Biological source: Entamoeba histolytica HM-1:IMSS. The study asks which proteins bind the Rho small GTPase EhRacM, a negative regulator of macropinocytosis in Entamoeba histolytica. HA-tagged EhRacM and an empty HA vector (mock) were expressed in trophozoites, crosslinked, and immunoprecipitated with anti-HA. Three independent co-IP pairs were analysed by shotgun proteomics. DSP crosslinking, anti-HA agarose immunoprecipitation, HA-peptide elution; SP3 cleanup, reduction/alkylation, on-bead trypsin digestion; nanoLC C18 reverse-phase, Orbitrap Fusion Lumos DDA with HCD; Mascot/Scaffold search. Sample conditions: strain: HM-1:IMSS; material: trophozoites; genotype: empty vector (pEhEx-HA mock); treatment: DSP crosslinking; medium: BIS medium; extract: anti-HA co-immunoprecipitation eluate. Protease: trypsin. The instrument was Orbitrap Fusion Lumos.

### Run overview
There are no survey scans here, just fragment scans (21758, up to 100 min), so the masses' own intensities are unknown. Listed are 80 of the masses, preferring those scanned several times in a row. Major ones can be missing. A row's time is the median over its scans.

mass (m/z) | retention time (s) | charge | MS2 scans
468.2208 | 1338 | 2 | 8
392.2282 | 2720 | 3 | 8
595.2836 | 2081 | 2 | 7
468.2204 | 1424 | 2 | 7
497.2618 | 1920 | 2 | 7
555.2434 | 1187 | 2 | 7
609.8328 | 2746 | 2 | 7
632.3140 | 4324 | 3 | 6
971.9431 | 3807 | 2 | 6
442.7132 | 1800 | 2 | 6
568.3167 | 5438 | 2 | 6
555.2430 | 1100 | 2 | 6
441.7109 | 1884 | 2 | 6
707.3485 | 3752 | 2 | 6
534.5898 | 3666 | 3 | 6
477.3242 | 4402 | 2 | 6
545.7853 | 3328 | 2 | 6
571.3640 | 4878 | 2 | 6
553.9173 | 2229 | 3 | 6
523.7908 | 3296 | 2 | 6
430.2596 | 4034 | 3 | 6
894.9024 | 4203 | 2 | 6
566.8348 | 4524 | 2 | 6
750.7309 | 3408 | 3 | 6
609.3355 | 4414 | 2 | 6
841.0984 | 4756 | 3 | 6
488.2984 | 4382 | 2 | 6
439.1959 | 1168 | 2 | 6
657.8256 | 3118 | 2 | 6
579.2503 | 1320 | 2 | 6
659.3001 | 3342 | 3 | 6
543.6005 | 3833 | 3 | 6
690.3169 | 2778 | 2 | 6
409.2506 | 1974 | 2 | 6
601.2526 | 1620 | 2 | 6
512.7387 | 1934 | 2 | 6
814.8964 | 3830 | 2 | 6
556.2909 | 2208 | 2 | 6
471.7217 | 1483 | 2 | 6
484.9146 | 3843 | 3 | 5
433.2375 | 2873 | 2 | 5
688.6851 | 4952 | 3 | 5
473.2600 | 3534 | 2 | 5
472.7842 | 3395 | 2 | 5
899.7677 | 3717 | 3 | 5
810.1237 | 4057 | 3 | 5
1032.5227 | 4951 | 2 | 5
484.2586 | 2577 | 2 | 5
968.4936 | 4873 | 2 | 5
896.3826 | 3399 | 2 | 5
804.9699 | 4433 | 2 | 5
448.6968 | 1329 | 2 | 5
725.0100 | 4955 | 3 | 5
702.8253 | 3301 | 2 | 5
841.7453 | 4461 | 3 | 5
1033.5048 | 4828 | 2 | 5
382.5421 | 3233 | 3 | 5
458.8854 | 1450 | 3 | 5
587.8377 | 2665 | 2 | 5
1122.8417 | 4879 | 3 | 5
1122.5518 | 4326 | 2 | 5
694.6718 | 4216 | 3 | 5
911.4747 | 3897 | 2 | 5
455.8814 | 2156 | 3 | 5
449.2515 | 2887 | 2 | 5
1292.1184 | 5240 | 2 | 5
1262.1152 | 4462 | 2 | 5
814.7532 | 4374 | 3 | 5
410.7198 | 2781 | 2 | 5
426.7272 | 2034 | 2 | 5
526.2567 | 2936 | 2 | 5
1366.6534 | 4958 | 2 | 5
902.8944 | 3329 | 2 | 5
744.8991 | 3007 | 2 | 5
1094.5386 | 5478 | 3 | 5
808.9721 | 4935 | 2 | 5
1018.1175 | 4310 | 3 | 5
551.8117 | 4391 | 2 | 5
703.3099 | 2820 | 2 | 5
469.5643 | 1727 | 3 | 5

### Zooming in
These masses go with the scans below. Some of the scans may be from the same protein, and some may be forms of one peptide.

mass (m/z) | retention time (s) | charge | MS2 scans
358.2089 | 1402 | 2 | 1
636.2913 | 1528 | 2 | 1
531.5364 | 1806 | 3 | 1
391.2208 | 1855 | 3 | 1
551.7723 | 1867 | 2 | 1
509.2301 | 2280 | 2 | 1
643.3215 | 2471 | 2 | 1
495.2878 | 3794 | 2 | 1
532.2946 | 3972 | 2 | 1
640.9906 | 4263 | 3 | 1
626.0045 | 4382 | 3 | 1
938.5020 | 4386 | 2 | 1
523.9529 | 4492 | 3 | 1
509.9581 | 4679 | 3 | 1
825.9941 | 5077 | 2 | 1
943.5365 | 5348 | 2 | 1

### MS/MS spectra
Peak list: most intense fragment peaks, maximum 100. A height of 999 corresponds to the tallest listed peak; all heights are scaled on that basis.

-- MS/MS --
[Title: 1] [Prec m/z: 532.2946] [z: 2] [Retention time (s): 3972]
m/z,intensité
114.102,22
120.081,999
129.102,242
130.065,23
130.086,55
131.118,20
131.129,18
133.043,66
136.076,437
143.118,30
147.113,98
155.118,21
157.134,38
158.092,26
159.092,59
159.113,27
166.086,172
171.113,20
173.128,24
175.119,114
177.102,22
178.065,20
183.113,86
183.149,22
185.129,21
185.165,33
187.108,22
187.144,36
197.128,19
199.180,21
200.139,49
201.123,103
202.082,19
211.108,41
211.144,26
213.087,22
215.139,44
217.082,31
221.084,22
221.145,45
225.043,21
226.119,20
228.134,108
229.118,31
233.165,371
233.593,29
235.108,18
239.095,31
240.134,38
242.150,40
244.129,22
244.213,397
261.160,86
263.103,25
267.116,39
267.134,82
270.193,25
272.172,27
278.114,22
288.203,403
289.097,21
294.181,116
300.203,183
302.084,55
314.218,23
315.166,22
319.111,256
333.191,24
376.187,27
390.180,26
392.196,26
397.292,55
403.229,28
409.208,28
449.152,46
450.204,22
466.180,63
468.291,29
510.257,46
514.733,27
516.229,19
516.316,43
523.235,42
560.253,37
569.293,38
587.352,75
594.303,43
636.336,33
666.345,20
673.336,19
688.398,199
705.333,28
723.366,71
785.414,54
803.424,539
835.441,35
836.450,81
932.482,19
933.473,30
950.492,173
Call: LFDTALDIR
Match probability: 0.99
From: AATF leucine zipper-containing domain-containing protein (EHI_142050, C4LW50)
Matched peaks: 120.081 [immonium F]; 803.424 [y7]; 288.203 [y2]; 233.165 [a2]; 688.398 [y6]; 950.492 [y8]; 294.181 [y5 2+]; 175.119 [y1]; 201.123 [internal-LD-CO]; 261.160 [b2]; 587.352 [y5]; 785.414 [y7-H2O]; 516.316 [y4]; 157.134 [internal-AL-CO]; 229.118 [internal-LD]; 217.082 [internal-DT]; 933.473 [y8-NH3]; 403.229 [y3]; 376.187 [b3]; 158.092 [y1-NH3]; 263.103 [internal-FD]; 270.193 [y2-H2O]; 185.129 [internal-AL]; 932.482 [y8-H2O]; 235.108 [internal-FD-CO]

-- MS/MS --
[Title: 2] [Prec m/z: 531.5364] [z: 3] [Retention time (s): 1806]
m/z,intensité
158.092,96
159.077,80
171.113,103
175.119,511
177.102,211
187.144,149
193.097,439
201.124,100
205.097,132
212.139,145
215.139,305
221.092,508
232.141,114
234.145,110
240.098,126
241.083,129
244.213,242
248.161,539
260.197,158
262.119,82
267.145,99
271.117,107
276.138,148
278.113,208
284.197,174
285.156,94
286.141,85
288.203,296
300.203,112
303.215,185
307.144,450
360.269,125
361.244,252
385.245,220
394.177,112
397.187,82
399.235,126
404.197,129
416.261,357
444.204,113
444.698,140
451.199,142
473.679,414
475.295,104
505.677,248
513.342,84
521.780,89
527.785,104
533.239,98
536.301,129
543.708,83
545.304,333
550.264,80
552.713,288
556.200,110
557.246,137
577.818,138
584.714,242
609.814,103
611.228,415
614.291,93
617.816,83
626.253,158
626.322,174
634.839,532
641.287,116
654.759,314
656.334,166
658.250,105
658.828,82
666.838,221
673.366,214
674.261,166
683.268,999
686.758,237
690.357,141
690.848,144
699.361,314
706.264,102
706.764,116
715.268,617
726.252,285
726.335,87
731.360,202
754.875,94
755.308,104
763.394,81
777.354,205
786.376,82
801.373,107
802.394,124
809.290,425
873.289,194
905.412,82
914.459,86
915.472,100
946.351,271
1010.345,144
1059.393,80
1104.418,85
Call: YGGFGTHM(+15.99)DC(+57.02)GSC(+57.02)K
Match probability: 0.99
From: NAD(+) diphosphatase (EHI_050760, C4LTU6)
Matched peaks: 683.268 [y13-CH4SO 2+]; 715.268 [y13 2+]; 221.092 [b2]; 307.144 [y2]; 193.097 [a2]; 809.290 [y7-CH4SO]; 611.228 [y5]; 473.679 [y8-CH4SO 2+]; 654.759 [y12-CH4SO 2+]; 552.713 [y10-CH4SO 2+]; 726.252 [y6]; 946.351 [y8-CH4SO]; 505.677 [y8 2+]; 584.714 [y10 2+]; 686.758 [y12 2+]; 278.113 [b3]; 873.289 [y7]; 1010.345 [y8]; 451.199 [y4]; 706.764 [y13-H2O 2+ isotope]; 394.177 [y3]; 556.200 [y9 2+]; 658.250 [y11 2+]; 706.264 [y13-H2O 2+]; 1104.418 [y10-CH4SO]; 262.119 [internal-GGF]

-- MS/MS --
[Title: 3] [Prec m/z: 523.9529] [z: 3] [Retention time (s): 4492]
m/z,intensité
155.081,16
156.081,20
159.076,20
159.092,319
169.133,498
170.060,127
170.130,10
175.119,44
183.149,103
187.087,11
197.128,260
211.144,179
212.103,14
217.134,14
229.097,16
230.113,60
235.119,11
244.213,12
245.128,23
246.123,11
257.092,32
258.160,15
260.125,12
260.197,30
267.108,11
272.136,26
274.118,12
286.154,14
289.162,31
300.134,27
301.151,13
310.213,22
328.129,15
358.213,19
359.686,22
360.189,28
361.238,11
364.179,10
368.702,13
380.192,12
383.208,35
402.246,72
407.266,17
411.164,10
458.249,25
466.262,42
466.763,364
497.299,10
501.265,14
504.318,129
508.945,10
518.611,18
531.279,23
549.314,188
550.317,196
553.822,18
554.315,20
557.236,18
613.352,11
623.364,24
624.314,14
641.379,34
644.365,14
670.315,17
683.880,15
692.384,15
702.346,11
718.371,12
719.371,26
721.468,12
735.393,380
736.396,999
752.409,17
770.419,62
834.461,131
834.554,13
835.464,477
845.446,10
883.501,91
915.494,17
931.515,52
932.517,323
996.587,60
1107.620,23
Call: WSATQLLEHPFLK
Match probability: 0.90
From: Protein kinase, putative (EHI_103610, C4LVK5)
Matched peaks: 159.092 [immonium W]; 504.318 [y4]; 883.501 [y7]; 770.419 [y6]; 996.587 [y8]; 641.379 [y5]; 260.197 [y2]; 1107.620 [y9-NH3]; 554.315 [y9-NH3 2+]; 557.236 [b5-NH3]; 553.822 [y9-H2O 2+]; 670.315 [b6-NH3]; 407.266 [y3]; 752.409 [y6-H2O]; 692.384 [y12 2+]; 274.118 [b2]; 246.123 [a2]; 613.352 [y10 2+]
Probably co-isolated: IPVWFLNR, 2+, precursor 522.80. Ions: 175.119 [y1]; 211.144 [b2]; 289.162 [y2]; 310.213 [b3]; 402.246 [y3]; 549.314 [y4]; 735.393 [y5]; 834.461 [y6]; 931.515 [y7]

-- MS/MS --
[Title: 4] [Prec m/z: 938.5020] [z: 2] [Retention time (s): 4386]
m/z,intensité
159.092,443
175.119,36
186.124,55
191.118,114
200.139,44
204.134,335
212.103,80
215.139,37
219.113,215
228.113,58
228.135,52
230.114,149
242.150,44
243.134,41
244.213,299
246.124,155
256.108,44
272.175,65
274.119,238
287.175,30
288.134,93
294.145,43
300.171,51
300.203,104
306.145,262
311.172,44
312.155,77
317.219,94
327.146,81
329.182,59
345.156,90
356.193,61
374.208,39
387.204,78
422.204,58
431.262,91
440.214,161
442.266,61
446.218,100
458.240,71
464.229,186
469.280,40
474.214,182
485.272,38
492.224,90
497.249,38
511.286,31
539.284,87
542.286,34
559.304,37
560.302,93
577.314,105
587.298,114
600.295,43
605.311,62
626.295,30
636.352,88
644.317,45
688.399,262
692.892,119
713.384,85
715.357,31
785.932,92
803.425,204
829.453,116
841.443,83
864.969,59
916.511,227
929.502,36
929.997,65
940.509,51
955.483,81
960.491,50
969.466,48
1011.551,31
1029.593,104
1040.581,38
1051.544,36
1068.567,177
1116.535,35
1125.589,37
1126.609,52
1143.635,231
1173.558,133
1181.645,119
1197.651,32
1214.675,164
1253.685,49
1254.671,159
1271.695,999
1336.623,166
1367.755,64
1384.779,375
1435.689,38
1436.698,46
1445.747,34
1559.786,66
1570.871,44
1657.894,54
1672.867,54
Call: FASWLGANLLDKENIGK
Match probability: 0.99
From: Actin, putative (EHI_008780, C4M0P2)
Matched peaks: 1271.695 [y12]; 159.092 [immonium W]; 1384.779 [y13]; 204.134 [y2]; 688.399 [y6]; 306.145 [b3]; 274.119 [internal-SW]; 1143.635 [y10]; 916.511 [y8]; 219.113 [b2]; 803.425 [y7]; 464.229 [a4]; 474.214 [b4-H2O]; 1214.675 [y11]; 1254.671 [y12-NH3]; 246.124 [internal-SW-CO]; 692.892 [y13 2+]; 829.453 [y15 2+]; 587.298 [b5-H2O]; 191.118 [a2]; 577.314 [a5]; 1029.593 [y9]; 317.219 [y3]; 288.134 [b3-H2O]; 560.302 [y5]; 785.932 [y14 2+]; 431.262 [y4]; 492.224 [b4]; 345.156 [internal-ASW]; 636.352 [y12 2+]; 327.146 [internal-ASW-H2O]; 387.204 [internal-SWL]; 458.240 [internal-ASWL]; 1559.786 [b14]; 929.997 [parent-NH3 2+]; 272.175 [internal-WL-CO]; 1367.755 [y13-NH3]; 605.311 [b5]; 356.193 [internal-LGAN]; 864.969 [y16 2+]; 186.124 [y2-H2O]; 1672.867 [b15]; 1657.894 [y15]; 1126.609 [y10-NH3]; 228.135 [internal-NL]; 300.171 [internal-WL]; 960.491 [b9]; 1253.685 [y12-H2O]; 644.317 [b6-H2O]; 200.139 [internal-NL-CO]; 242.150 [internal-LGA]; 256.108 [internal-SW-H2O]; 1570.871 [y14]; 485.272 [internal-KENI]; 929.502 [parent-H2O 2+]; 1445.747 [b13]; 1197.651 [y11-NH3]; 715.357 [b7-H2O]

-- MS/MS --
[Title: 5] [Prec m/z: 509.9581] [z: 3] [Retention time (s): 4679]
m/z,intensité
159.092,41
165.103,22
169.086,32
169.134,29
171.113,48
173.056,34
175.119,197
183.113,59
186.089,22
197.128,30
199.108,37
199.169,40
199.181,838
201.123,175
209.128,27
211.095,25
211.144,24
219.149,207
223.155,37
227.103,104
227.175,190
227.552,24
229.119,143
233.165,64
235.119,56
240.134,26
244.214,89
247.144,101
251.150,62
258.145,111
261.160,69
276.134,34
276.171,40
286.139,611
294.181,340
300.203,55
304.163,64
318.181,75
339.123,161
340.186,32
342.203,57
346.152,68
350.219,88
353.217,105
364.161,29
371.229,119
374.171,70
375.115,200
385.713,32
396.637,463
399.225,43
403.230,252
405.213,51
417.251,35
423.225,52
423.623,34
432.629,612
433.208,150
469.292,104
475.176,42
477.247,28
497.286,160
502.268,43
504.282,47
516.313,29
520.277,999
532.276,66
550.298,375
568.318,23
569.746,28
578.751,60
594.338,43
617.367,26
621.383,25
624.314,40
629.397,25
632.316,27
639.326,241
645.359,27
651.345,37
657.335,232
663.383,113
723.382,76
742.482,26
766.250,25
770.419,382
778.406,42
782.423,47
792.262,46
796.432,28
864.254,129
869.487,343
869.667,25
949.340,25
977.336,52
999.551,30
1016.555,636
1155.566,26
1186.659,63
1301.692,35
Call: ILDGIFVLHPEFK
Match probability: 0.99
From: Rab GTPase activating protein, putative (EHI_015260, C4M0W4)
Matched peaks: 520.277 [y4]; 199.181 [a2]; 1016.555 [y8]; 286.139 [internal-LDG]; 770.419 [y6]; 869.487 [y7]; 294.181 [y2]; 639.326 [y5-H2O]; 657.335 [y5]; 227.175 [b2]; 497.286 [internal-FVLH]; 433.208 [internal-DGIF]; 371.229 [a4]; 350.219 [internal-VLH]; 318.181 [internal-GIF]; 374.171 [internal-PEF]; 346.152 [internal-HPE-H2O]; 1186.659 [y10]; 342.203 [b3]; 423.225 [y3]; 405.213 [y3-H2O]; 504.282 [parent-NH3 3+]; 502.268 [y4-H2O]; 399.225 [b4]; 276.171 [y2-H2O]; 651.345 [y11 2+]; 417.251 [internal-GIFV]; 1301.692 [y11]; 385.713 [y6 2+]; 364.161 [internal-HPE]; 477.247 [internal-LHPE]

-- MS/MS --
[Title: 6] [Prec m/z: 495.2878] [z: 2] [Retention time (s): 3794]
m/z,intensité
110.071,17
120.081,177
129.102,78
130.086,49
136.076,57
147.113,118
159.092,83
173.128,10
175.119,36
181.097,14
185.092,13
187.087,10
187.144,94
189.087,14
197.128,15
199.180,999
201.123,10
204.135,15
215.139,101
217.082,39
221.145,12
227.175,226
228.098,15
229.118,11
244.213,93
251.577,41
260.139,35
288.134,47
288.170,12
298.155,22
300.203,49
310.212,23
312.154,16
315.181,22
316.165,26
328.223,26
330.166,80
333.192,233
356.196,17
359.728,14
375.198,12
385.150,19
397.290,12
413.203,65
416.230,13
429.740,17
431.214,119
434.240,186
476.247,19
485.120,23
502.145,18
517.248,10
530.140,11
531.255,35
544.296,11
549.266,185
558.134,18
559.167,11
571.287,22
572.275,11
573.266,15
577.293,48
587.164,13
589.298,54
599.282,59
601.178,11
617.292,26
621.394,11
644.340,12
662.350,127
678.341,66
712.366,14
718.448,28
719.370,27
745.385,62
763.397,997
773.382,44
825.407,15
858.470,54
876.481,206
Call: IITLDTWK
Match probability: 0.99
From: Actin, putative (EHI_008780, C4M0P2)
Matched peaks: 199.180 [a2]; 763.397 [y6]; 333.192 [y2]; 227.175 [b2]; 876.481 [y7]; 434.240 [y3]; 549.266 [y4]; 662.350 [y5]; 431.214 [internal-TLDT]; 147.113 [y1]; 215.139 [internal-IT]; 187.144 [internal-IT-CO]; 159.092 [immonium W]; 330.166 [internal-TLD]; 129.102 [y1-H2O]; 745.385 [y6-H2O]; 858.470 [y7-H2O]; 130.086 [y1-NH3]; 288.134 [internal-TW]; 217.082 [internal-DT]; 531.255 [y4-H2O]; 260.139 [internal-TW-CO]; 328.223 [b3]; 316.165 [y2-NH3]; 310.212 [b3-H2O]; 315.181 [y2-H2O]; 429.740 [y7-H2O 2+]; 312.154 [internal-TLD-H2O]; 197.128 [internal-IT-H2O]; 189.087 [internal-DT-CO]; 416.230 [y3-H2O]; 644.340 [y5-H2O]; 229.118 [internal-LD]; 201.123 [internal-LD-CO]

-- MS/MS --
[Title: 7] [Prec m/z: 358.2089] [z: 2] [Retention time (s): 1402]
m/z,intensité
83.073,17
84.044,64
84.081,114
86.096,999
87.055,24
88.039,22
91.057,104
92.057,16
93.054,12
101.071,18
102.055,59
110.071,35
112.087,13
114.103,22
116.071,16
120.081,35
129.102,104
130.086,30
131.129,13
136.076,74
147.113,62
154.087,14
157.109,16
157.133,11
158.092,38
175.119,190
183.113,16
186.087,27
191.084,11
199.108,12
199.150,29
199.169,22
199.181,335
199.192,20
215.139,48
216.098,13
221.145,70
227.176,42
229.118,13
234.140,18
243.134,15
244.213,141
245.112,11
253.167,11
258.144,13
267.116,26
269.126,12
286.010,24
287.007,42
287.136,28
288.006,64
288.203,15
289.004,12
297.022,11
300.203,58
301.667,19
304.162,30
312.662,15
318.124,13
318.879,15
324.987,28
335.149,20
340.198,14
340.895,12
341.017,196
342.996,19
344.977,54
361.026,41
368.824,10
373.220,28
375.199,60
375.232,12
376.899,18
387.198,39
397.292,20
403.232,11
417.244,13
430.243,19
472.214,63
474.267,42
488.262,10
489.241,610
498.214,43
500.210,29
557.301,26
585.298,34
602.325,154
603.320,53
Call: no peptide assigned

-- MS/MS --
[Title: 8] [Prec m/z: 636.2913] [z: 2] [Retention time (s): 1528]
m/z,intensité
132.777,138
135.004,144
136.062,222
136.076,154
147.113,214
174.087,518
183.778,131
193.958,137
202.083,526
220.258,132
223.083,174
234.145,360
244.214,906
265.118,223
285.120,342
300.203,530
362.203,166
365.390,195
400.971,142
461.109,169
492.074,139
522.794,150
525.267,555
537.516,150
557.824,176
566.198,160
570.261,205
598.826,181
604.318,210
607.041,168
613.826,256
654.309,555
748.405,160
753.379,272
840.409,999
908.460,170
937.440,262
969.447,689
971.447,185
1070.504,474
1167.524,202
Call: NSTESVEYQSK
Match probability: 0.99
From: Ubiquitin-conjugating enzyme family protein (EHI_049740, C4LUH3)
Matched peaks: 840.409 [y7]; 969.447 [y8]; 525.267 [y4]; 654.309 [y5]; 202.083 [b2]; 174.087 [a2]; 1070.504 [y9]; 234.145 [y2]; 285.120 [b3-H2O]; 753.379 [y6]; 147.113 [y1]; 570.261 [y10-H2O 2+]; 362.203 [y3]; 136.076 [immonium Y]

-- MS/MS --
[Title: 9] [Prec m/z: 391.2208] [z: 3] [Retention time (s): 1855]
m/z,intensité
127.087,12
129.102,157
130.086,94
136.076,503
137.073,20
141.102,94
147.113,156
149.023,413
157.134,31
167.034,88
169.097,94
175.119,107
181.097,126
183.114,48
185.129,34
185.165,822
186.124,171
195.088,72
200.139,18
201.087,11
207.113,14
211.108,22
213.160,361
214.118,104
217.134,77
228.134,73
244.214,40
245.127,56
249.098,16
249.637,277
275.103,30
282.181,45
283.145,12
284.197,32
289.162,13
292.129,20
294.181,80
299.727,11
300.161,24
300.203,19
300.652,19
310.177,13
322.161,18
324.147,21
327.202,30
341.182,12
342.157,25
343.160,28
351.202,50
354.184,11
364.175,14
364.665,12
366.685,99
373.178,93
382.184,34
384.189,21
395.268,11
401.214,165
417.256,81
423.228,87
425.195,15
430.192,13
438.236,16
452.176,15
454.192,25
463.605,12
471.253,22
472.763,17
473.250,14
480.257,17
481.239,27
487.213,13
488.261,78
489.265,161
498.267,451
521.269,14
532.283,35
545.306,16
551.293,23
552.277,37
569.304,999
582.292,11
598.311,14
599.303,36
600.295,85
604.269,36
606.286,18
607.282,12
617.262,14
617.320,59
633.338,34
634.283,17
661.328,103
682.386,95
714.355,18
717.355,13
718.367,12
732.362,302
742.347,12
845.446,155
Call: INVIAEDNRK
Match probability: 0.99
From: Actin, putative (EHI_008780, C4M0P2)
Matched peaks: 732.362 [y6]; 129.102 [y1-H2O]; 147.113 [y1]; 845.446 [y7]; 661.328 [y5]; 366.685 [y6 2+]; 130.086 [y1-NH3]; 423.228 [y7 2+]; 417.256 [y3]; 228.134 [b2]; 532.283 [y4]; 327.202 [b3]; 211.108 [b2-NH3]; 322.161 [y5-H2O 2+]; 714.355 [y6-H2O]; 200.139 [a2]; 472.763 [y8 2+]; 521.269 [y9-NH3 2+]; 310.177 [b3-NH3]
Probably co-isolated: VIAPPER, 2+, precursor 391.23. Ions: 175.119 [y1]; 213.160 [b2]; 284.197 [b3]; 401.214 [y3]; 498.267 [y4]; 569.304 [y5]; 682.386 [y6]

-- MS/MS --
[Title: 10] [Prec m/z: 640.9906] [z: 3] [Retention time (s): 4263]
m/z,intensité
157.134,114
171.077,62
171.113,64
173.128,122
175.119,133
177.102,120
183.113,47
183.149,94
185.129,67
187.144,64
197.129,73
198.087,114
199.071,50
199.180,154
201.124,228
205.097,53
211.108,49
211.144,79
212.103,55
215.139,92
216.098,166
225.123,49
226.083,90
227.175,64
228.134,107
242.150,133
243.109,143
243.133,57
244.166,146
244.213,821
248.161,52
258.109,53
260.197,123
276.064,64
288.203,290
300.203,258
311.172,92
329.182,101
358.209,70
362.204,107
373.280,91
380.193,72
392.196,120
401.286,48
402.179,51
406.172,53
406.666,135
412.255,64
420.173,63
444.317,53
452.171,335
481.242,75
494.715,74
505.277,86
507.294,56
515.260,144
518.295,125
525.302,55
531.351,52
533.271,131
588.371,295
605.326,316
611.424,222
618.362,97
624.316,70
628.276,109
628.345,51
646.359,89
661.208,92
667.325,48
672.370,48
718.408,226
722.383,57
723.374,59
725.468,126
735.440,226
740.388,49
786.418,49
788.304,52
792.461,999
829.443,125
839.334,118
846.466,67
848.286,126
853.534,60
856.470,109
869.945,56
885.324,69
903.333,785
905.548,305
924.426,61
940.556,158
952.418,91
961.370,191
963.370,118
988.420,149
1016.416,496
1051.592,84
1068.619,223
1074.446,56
Call: LEHTM(+15.99)C(+57.02)DIIGFGSALIK
Match probability: 0.99
From: NAD(+) diphosphatase (EHI_050760, C4LTU6)
Matched peaks: 792.461 [y8]; 903.333 [b7]; 1016.416 [b8]; 452.171 [b7 2+]; 905.548 [y9]; 588.371 [y6]; 735.440 [y7]; 718.408 [y7-NH3]; 216.098 [internal-GSA]; 988.420 [a8]; 260.197 [y2]; 839.334 [b7-CH4SO]; 198.087 [internal-GSA-H2O]; 628.276 [b5]; 329.182 [internal-GSAL]; 215.139 [a2]; 373.280 [y3]; 952.418 [b8-CH4SO]; 481.242 [b4]; 380.193 [b3]; 885.324 [b7-H2O]; 187.144 [y3 2+]; 243.133 [b2]; 444.317 [y4]; 531.351 [y5]; 788.304 [b6]; 225.123 [b2-H2O]

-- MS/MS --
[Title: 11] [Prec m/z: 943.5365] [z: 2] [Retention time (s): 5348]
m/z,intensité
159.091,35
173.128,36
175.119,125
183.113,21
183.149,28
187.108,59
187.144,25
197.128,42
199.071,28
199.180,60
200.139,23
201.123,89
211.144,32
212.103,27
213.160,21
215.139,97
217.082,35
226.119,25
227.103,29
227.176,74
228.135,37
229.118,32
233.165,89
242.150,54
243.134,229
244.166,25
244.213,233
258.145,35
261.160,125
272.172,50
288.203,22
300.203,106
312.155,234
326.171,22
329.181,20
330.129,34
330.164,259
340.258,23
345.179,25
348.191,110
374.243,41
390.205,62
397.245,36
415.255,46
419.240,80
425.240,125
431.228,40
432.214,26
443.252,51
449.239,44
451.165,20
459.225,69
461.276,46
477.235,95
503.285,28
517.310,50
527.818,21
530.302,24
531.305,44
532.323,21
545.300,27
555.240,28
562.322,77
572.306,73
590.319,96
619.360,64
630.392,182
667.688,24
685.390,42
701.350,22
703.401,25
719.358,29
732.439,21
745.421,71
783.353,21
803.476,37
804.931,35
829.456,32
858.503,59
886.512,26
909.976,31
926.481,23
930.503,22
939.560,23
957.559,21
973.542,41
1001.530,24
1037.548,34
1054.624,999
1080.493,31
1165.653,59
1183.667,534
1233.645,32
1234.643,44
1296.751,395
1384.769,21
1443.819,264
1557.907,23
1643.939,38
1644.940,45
Call: IESLFIEPVIDITQLR
Match probability: 0.99
From: Rab GTPase activating protein, putative (EHI_187060, C4LVS3)
Matched peaks: 1054.624 [y9]; 1183.667 [y10]; 1296.751 [y11]; 1443.819 [y12]; 330.164 [b3]; 312.155 [b3-H2O]; 243.134 [b2]; 630.392 [y5]; 261.160 [internal-LF]; 175.119 [y1]; 425.240 [b4-H2O]; 348.191 [internal-SLF]; 215.139 [a2]; 590.319 [b5]; 477.235 [internal-ESLF]; 233.165 [internal-LF-CO]; 201.123 [internal-SL]; 562.322 [a5]; 572.306 [b5-H2O]; 745.421 [y6]; 390.205 [internal-FIE]; 858.503 [y7]; 1165.653 [y10-H2O]; 242.150 [internal-QL]; 443.252 [b4]; 517.310 [y4]; 415.255 [a4]; 461.276 [internal-SLFI]; 1644.940 [y14 isotope]; 197.128 [internal-PV]; 685.390 [b6-H2O]; 374.243 [internal-LFI]; 1643.939 [y14]; 173.128 [internal-SL-CO]; 217.082 [internal-ES]; 229.118 [internal-ID]; 227.103 [internal-EP]; 199.071 [internal-ES-H2O]; 503.285 [internal-LFIE]; 703.401 [b6]; 939.560 [y8-H2O]; 326.171 [internal-EPV]; 288.203 [y2]; 183.113 [internal-SL-H2O]; 527.818 [y9 2+]; 213.160 [internal-VI]

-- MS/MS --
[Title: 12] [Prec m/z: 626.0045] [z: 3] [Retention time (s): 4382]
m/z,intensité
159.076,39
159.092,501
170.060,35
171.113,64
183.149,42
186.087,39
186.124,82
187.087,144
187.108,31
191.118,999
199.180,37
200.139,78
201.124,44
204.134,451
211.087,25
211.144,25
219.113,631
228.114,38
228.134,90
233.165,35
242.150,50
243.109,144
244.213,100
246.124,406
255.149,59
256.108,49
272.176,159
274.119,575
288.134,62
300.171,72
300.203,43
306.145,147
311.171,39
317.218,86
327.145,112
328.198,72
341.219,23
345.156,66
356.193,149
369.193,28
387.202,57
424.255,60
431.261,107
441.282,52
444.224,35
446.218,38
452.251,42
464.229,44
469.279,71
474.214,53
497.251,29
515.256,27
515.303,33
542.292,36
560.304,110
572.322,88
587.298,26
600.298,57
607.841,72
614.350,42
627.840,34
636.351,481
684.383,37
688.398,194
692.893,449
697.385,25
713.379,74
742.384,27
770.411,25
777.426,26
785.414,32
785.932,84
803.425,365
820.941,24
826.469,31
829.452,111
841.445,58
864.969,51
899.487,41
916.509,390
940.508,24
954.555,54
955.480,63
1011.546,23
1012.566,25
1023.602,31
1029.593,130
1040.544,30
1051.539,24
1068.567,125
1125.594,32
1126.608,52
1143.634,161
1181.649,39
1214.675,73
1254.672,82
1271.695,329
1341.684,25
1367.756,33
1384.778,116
Same neutral mass as scan 4, in a different charge state and at about the same time. Shared peaks include that scan's y11, y12, y12 2+, y13, y13 2+, y14 2+, y15 2+ and y16 2+.
Call: FASWLGANLLDKENIGK
Match probability: 0.99
From: Actin, putative (EHI_008780, C4M0P2)
Matched peaks: 191.118 [a2]; 219.113 [b2]; 274.119 [internal-SW]; 159.092 [immonium W]; 636.351 [y12 2+]; 204.134 [y2]; 692.893 [y13 2+]; 246.124 [internal-SW-CO]; 916.509 [y8]; 803.425 [y7]; 1271.695 [y12]; 688.398 [y6]; 1143.634 [y10]; 272.176 [internal-WL-CO]; 356.193 [internal-LGAN]; 306.145 [b3]; 243.109 [internal-GAN]; 1029.593 [y9]; 1384.778 [y13]; 327.145 [internal-ASW-H2O]; 829.452 [y15 2+]; 560.304 [y5]; 431.261 [y4]; 228.134 [internal-NL]; 572.322 [y10 2+]; 317.218 [y3]; 785.932 [y14 2+]; 1254.672 [y12-NH3]; 186.124 [y2-H2O]; 200.139 [internal-NL-CO]; 1214.675 [y11]; 607.841 [y11 2+]; 300.171 [internal-WL]; 345.156 [internal-ASW]; 171.113 [internal-LG]; 288.134 [b3-H2O]; 387.202 [internal-SWL]; 474.214 [b4-H2O]; 1126.608 [y10-NH3]; 864.969 [y16 2+]; 242.150 [internal-LGA]; 256.108 [internal-SW-H2O]; 899.487 [y8-NH3]; 159.076 [internal-AS]; 186.087 [internal-AN]; 684.383 [y13-NH3 2+]; 542.292 [y5-H2O]; 444.224 [internal-SWLG]; 627.840 [y12-NH3 2+]; 1367.756 [y13-NH3]; 515.303 [y9 2+]; 785.414 [y7-H2O]; 187.108 [y2-NH3]; 369.193 [internal-SWL-H2O]; 587.298 [b5-H2O]; 777.426 [y14-NH3 2+]; 1012.566 [y9-NH3]; 820.941 [y15-NH3 2+]; 341.219 [internal-NLL]

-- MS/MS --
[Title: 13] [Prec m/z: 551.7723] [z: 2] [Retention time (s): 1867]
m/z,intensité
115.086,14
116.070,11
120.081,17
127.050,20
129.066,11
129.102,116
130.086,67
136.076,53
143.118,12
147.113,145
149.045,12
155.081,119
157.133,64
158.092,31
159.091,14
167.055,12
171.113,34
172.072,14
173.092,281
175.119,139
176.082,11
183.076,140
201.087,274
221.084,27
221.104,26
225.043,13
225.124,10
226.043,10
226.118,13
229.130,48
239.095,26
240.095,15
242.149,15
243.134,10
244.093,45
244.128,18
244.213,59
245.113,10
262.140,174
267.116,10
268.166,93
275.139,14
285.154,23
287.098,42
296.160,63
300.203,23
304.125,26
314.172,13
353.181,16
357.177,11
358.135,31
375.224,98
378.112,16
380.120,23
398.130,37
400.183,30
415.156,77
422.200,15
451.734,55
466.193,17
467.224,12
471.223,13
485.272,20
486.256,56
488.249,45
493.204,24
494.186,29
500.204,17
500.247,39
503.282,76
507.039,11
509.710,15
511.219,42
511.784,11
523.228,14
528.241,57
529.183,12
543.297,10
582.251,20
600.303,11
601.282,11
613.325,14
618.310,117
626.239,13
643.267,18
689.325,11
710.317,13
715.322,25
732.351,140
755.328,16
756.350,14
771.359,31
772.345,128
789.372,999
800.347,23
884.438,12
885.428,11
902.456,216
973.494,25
Call: EAIGNDQIDK
Match probability: 0.99
From: NAD(+) diphosphatase (EHI_050760, C4LTU6)
Matched peaks: 789.372 [y7]; 173.092 [a2]; 201.087 [b2]; 902.456 [y8]; 262.140 [y2]; 147.113 [y1]; 183.076 [b2-H2O]; 732.351 [y6]; 772.345 [y7-NH3]; 618.310 [y5]; 129.102 [y1-H2O]; 375.224 [y3]; 415.156 [internal-GNDQ]; 503.282 [y4]; 130.086 [y1-NH3]; 296.160 [b3-H2O]; 486.256 [y4-NH3]; 451.734 [y8 2+]; 244.093 [internal-DQ]; 287.098 [internal-GND]; 171.113 [internal-IG]; 771.359 [y7-H2O]; 358.135 [internal-NDQ]; 400.183 [internal-IGND]; 973.494 [y9]; 715.322 [y6-NH3]; 285.154 [internal-IGN]; 582.251 [b6-H2O]; 485.272 [y4-H2O]; 244.128 [y2-H2O]; 353.181 [b4-H2O]; 242.149 [internal-QI]; 172.072 [internal-GN]; 471.223 [internal-NDQI]; 314.172 [b3]; 710.317 [b7-H2O]; 143.118 [internal-IG-CO]; 467.224 [b5-H2O]; 357.177 [internal-DQI]; 601.282 [y5-NH3]; 600.303 [y5-H2O]; 885.428 [y8-NH3]; 245.113 [y2-NH3]

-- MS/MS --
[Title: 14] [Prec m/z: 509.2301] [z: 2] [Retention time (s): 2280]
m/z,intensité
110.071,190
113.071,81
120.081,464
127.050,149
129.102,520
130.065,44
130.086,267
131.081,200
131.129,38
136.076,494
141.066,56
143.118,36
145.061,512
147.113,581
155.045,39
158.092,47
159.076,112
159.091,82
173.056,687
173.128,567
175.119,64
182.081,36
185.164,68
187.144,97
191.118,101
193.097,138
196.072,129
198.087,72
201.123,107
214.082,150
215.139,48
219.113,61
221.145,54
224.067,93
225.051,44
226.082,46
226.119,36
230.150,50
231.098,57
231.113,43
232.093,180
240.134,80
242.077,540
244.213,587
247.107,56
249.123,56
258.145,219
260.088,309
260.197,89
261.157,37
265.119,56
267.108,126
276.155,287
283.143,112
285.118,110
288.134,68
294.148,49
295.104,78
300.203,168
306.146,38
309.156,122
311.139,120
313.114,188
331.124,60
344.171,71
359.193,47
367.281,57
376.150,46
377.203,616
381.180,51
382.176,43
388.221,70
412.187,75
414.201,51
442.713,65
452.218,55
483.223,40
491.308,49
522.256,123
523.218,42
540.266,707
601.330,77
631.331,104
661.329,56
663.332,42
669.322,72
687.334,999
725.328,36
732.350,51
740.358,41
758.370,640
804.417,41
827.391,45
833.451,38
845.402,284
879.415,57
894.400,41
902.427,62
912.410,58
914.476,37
Call: DGSAFYTEK
Match probability: 0.99
From: NAD(+) diphosphatase (EHI_050760, C4LTU6)
Matched peaks: 687.334 [y5]; 540.266 [y4]; 173.056 [b2]; 758.370 [y6]; 377.203 [y3]; 147.113 [y1]; 242.077 [b3-H2O]; 129.102 [y1-H2O]; 145.061 [a2]; 136.076 [immonium Y]; 120.081 [immonium F]; 260.088 [b3]; 276.155 [y2]; 845.402 [y7]; 130.086 [y1-NH3]; 258.145 [y2-H2O]; 131.081 [internal-SA-CO]; 313.114 [b4-H2O]; 232.093 [a3]; 522.256 [y4-H2O]; 311.139 [internal-FY]; 283.143 [internal-FY-CO]; 159.076 [internal-SA]; 191.118 [internal-AF-CO]; 412.187 [internal-FYT]; 669.322 [y5-H2O]; 344.171 [y5 2+]; 288.134 [internal-SAF-H2O]; 442.713 [y8-H2O 2+]; 902.427 [y8]; 219.113 [internal-AF]; 331.124 [b4]; 231.098 [internal-TE]; 141.066 [internal-SA-H2O]; 247.107 [internal-YT-H2O]; 265.119 [internal-YT]; 414.201 [y7-H2O 2+]; 359.193 [y3-H2O]; 827.391 [y7-H2O]; 382.176 [internal-AFY]; 740.358 [y6-H2O]; 483.223 [internal-AFYT]; 155.045 [b2-H2O]; 306.146 [internal-SAF]

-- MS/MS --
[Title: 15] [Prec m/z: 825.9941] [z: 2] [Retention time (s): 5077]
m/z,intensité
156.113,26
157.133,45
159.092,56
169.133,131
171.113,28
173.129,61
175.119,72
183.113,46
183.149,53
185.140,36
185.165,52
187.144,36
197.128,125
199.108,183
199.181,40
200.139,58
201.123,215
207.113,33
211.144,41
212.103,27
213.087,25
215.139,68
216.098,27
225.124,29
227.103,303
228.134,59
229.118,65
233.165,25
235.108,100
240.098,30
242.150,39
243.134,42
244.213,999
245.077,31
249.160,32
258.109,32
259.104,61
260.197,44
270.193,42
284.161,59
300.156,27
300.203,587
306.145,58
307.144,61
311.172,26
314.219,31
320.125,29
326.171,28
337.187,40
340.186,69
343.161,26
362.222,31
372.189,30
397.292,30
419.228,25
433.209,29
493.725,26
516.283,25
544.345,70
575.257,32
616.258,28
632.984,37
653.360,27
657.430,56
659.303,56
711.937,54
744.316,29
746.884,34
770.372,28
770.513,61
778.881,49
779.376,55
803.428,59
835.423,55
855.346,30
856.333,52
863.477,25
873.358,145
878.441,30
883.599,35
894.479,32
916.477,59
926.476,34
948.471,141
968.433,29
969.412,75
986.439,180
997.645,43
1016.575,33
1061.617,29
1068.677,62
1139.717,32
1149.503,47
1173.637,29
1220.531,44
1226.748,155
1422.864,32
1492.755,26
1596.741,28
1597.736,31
Call: DIPVSAANLLIGGAVIK
Match probability: 0.90
From: Phospholipid-transporting ATPase (EHI_096620, C4LWH4)
Matched peaks: 201.123 [a2]; 1226.748 [y13]; 544.345 [y6]; 229.118 [b2]; 1068.677 [y11]; 770.513 [y8]; 657.430 [y7]; 711.937 [y15 2+]; 260.197 [y2]; 997.645 [y10]; 883.599 [y9]; 1139.717 [y12]; 1422.864 [y15]; 326.171 [b3]

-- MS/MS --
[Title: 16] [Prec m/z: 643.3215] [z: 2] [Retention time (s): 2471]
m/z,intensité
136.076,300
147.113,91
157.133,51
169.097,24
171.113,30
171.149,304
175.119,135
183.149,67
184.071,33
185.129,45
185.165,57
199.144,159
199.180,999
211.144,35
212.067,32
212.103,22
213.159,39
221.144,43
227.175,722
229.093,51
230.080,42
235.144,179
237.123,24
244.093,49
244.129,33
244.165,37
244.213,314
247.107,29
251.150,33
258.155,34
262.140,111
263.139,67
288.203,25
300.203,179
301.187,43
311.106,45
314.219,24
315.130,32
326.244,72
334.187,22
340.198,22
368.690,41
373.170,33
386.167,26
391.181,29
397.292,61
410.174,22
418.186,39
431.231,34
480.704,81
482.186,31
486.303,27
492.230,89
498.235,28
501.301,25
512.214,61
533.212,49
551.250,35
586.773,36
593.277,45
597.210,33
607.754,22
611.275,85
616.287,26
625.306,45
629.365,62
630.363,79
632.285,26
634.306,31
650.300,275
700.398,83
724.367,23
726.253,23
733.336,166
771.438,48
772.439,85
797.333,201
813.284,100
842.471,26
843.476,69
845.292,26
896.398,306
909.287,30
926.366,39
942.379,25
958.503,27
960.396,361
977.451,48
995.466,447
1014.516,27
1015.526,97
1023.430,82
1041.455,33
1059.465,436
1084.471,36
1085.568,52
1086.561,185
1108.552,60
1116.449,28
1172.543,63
Call: IIVYM(+15.99)GTTEDK
Match probability: 0.99
From: NAD(+) diphosphatase (EHI_050760, C4LTU6)
Matched peaks: 199.180 [a2]; 227.175 [b2]; 995.466 [y9-CH4SO]; 1059.465 [y9]; 960.396 [y8]; 896.398 [y8-CH4SO]; 136.076 [immonium Y]; 650.300 [y6]; 797.333 [y7]; 235.144 [internal-VY-CO]; 733.336 [y7-CH4SO]; 262.140 [y2]; 147.113 [y1]; 492.230 [y4]; 480.704 [y8 2+]; 326.244 [b3]; 263.139 [internal-VY]; 1172.543 [y10]; 1108.552 [y10-CH4SO]; 185.165 [internal-IV-CO]; 311.106 [internal-YM(+15.99)]; 593.277 [y5]; 213.159 [internal-IV]; 586.773 [y10 2+]; 1041.455 [y9-H2O]; 373.170 [y3-H2O]; 244.129 [y2-H2O]; 391.181 [y3]; 632.285 [y6-H2O]; 942.379 [y8-H2O]; 410.174 [internal-VYM(+15.99)]
Probably co-isolated: VVAGDAAAGASLGPK, 2+, precursor 642.35. Ions: 199.144 [b2]; 244.165 [y2]; 301.187 [y3]; 501.301 [y5]; 629.365 [y7]; 700.398 [y8]; 771.438 [y9]; 842.471 [y10]; 1014.516 [y12]

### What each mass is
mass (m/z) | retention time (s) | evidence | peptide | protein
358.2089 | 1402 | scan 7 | unassigned | -
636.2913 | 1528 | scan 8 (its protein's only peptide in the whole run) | NSTESVEYQSK | Ubiquitin-conjugating enzyme family protein (C4LUH3) (rests on one peptide)
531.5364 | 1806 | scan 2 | YGGFGTHM(+15.99)DC(+57.02)GSC(+57.02)K | NAD(+) diphosphatase (C4LTU6)
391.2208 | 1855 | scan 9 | INVIAEDNRK | Actin, putative (C4M0P2)
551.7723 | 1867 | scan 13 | EAIGNDQIDK | NAD(+) diphosphatase (C4LTU6)
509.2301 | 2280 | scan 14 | DGSAFYTEK | NAD(+) diphosphatase (C4LTU6)
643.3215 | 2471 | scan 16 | IIVYM(+15.99)GTTEDK | NAD(+) diphosphatase (C4LTU6)
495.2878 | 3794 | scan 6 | IITLDTWK | Actin, putative (C4M0P2)
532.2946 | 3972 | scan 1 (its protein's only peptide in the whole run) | LFDTALDIR | AATF leucine zipper-containing domain-containing protein (C4LW50) (rests on one peptide)
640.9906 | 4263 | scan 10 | LEHTM(+15.99)C(+57.02)DIIGFGSALIK | NAD(+) diphosphatase (C4LTU6)
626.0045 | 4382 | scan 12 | FASWLGANLLDKENIGK | Actin, putative (C4M0P2)
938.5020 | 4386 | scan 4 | FASWLGANLLDKENIGK | Actin, putative (C4M0P2)
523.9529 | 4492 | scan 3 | WSATQLLEHPFLK | Protein kinase, putative (C4LVK5)
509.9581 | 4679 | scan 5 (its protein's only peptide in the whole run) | ILDGIFVLHPEFK | Rab GTPase activating protein, putative (C4M0W4) (rests on one peptide)
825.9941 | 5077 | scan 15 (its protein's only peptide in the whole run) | DIPVSAANLLIGGAVIK | Phospholipid-transporting ATPase (C4LWH4) (rests on one peptide)
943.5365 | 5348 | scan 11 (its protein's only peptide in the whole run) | IESLFIEPVIDITQLR | Rab GTPase activating protein, putative (C4LVS3) (rests on one peptide)

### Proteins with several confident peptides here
- Scans 2, 10, 13, 14 and 16: 5 peptides of NAD(+) diphosphatase (EHI_050760, C4LTU6). These scans cover residues 9-18, 45-53, 62-72, 97-113 and 130-143 of its 294 residues.
- Scans 4, 6, 9 and 12: 3 peptides of Actin, putative (EHI_008780, C4M0P2). These scans cover residues 720-754 of its 763 residues.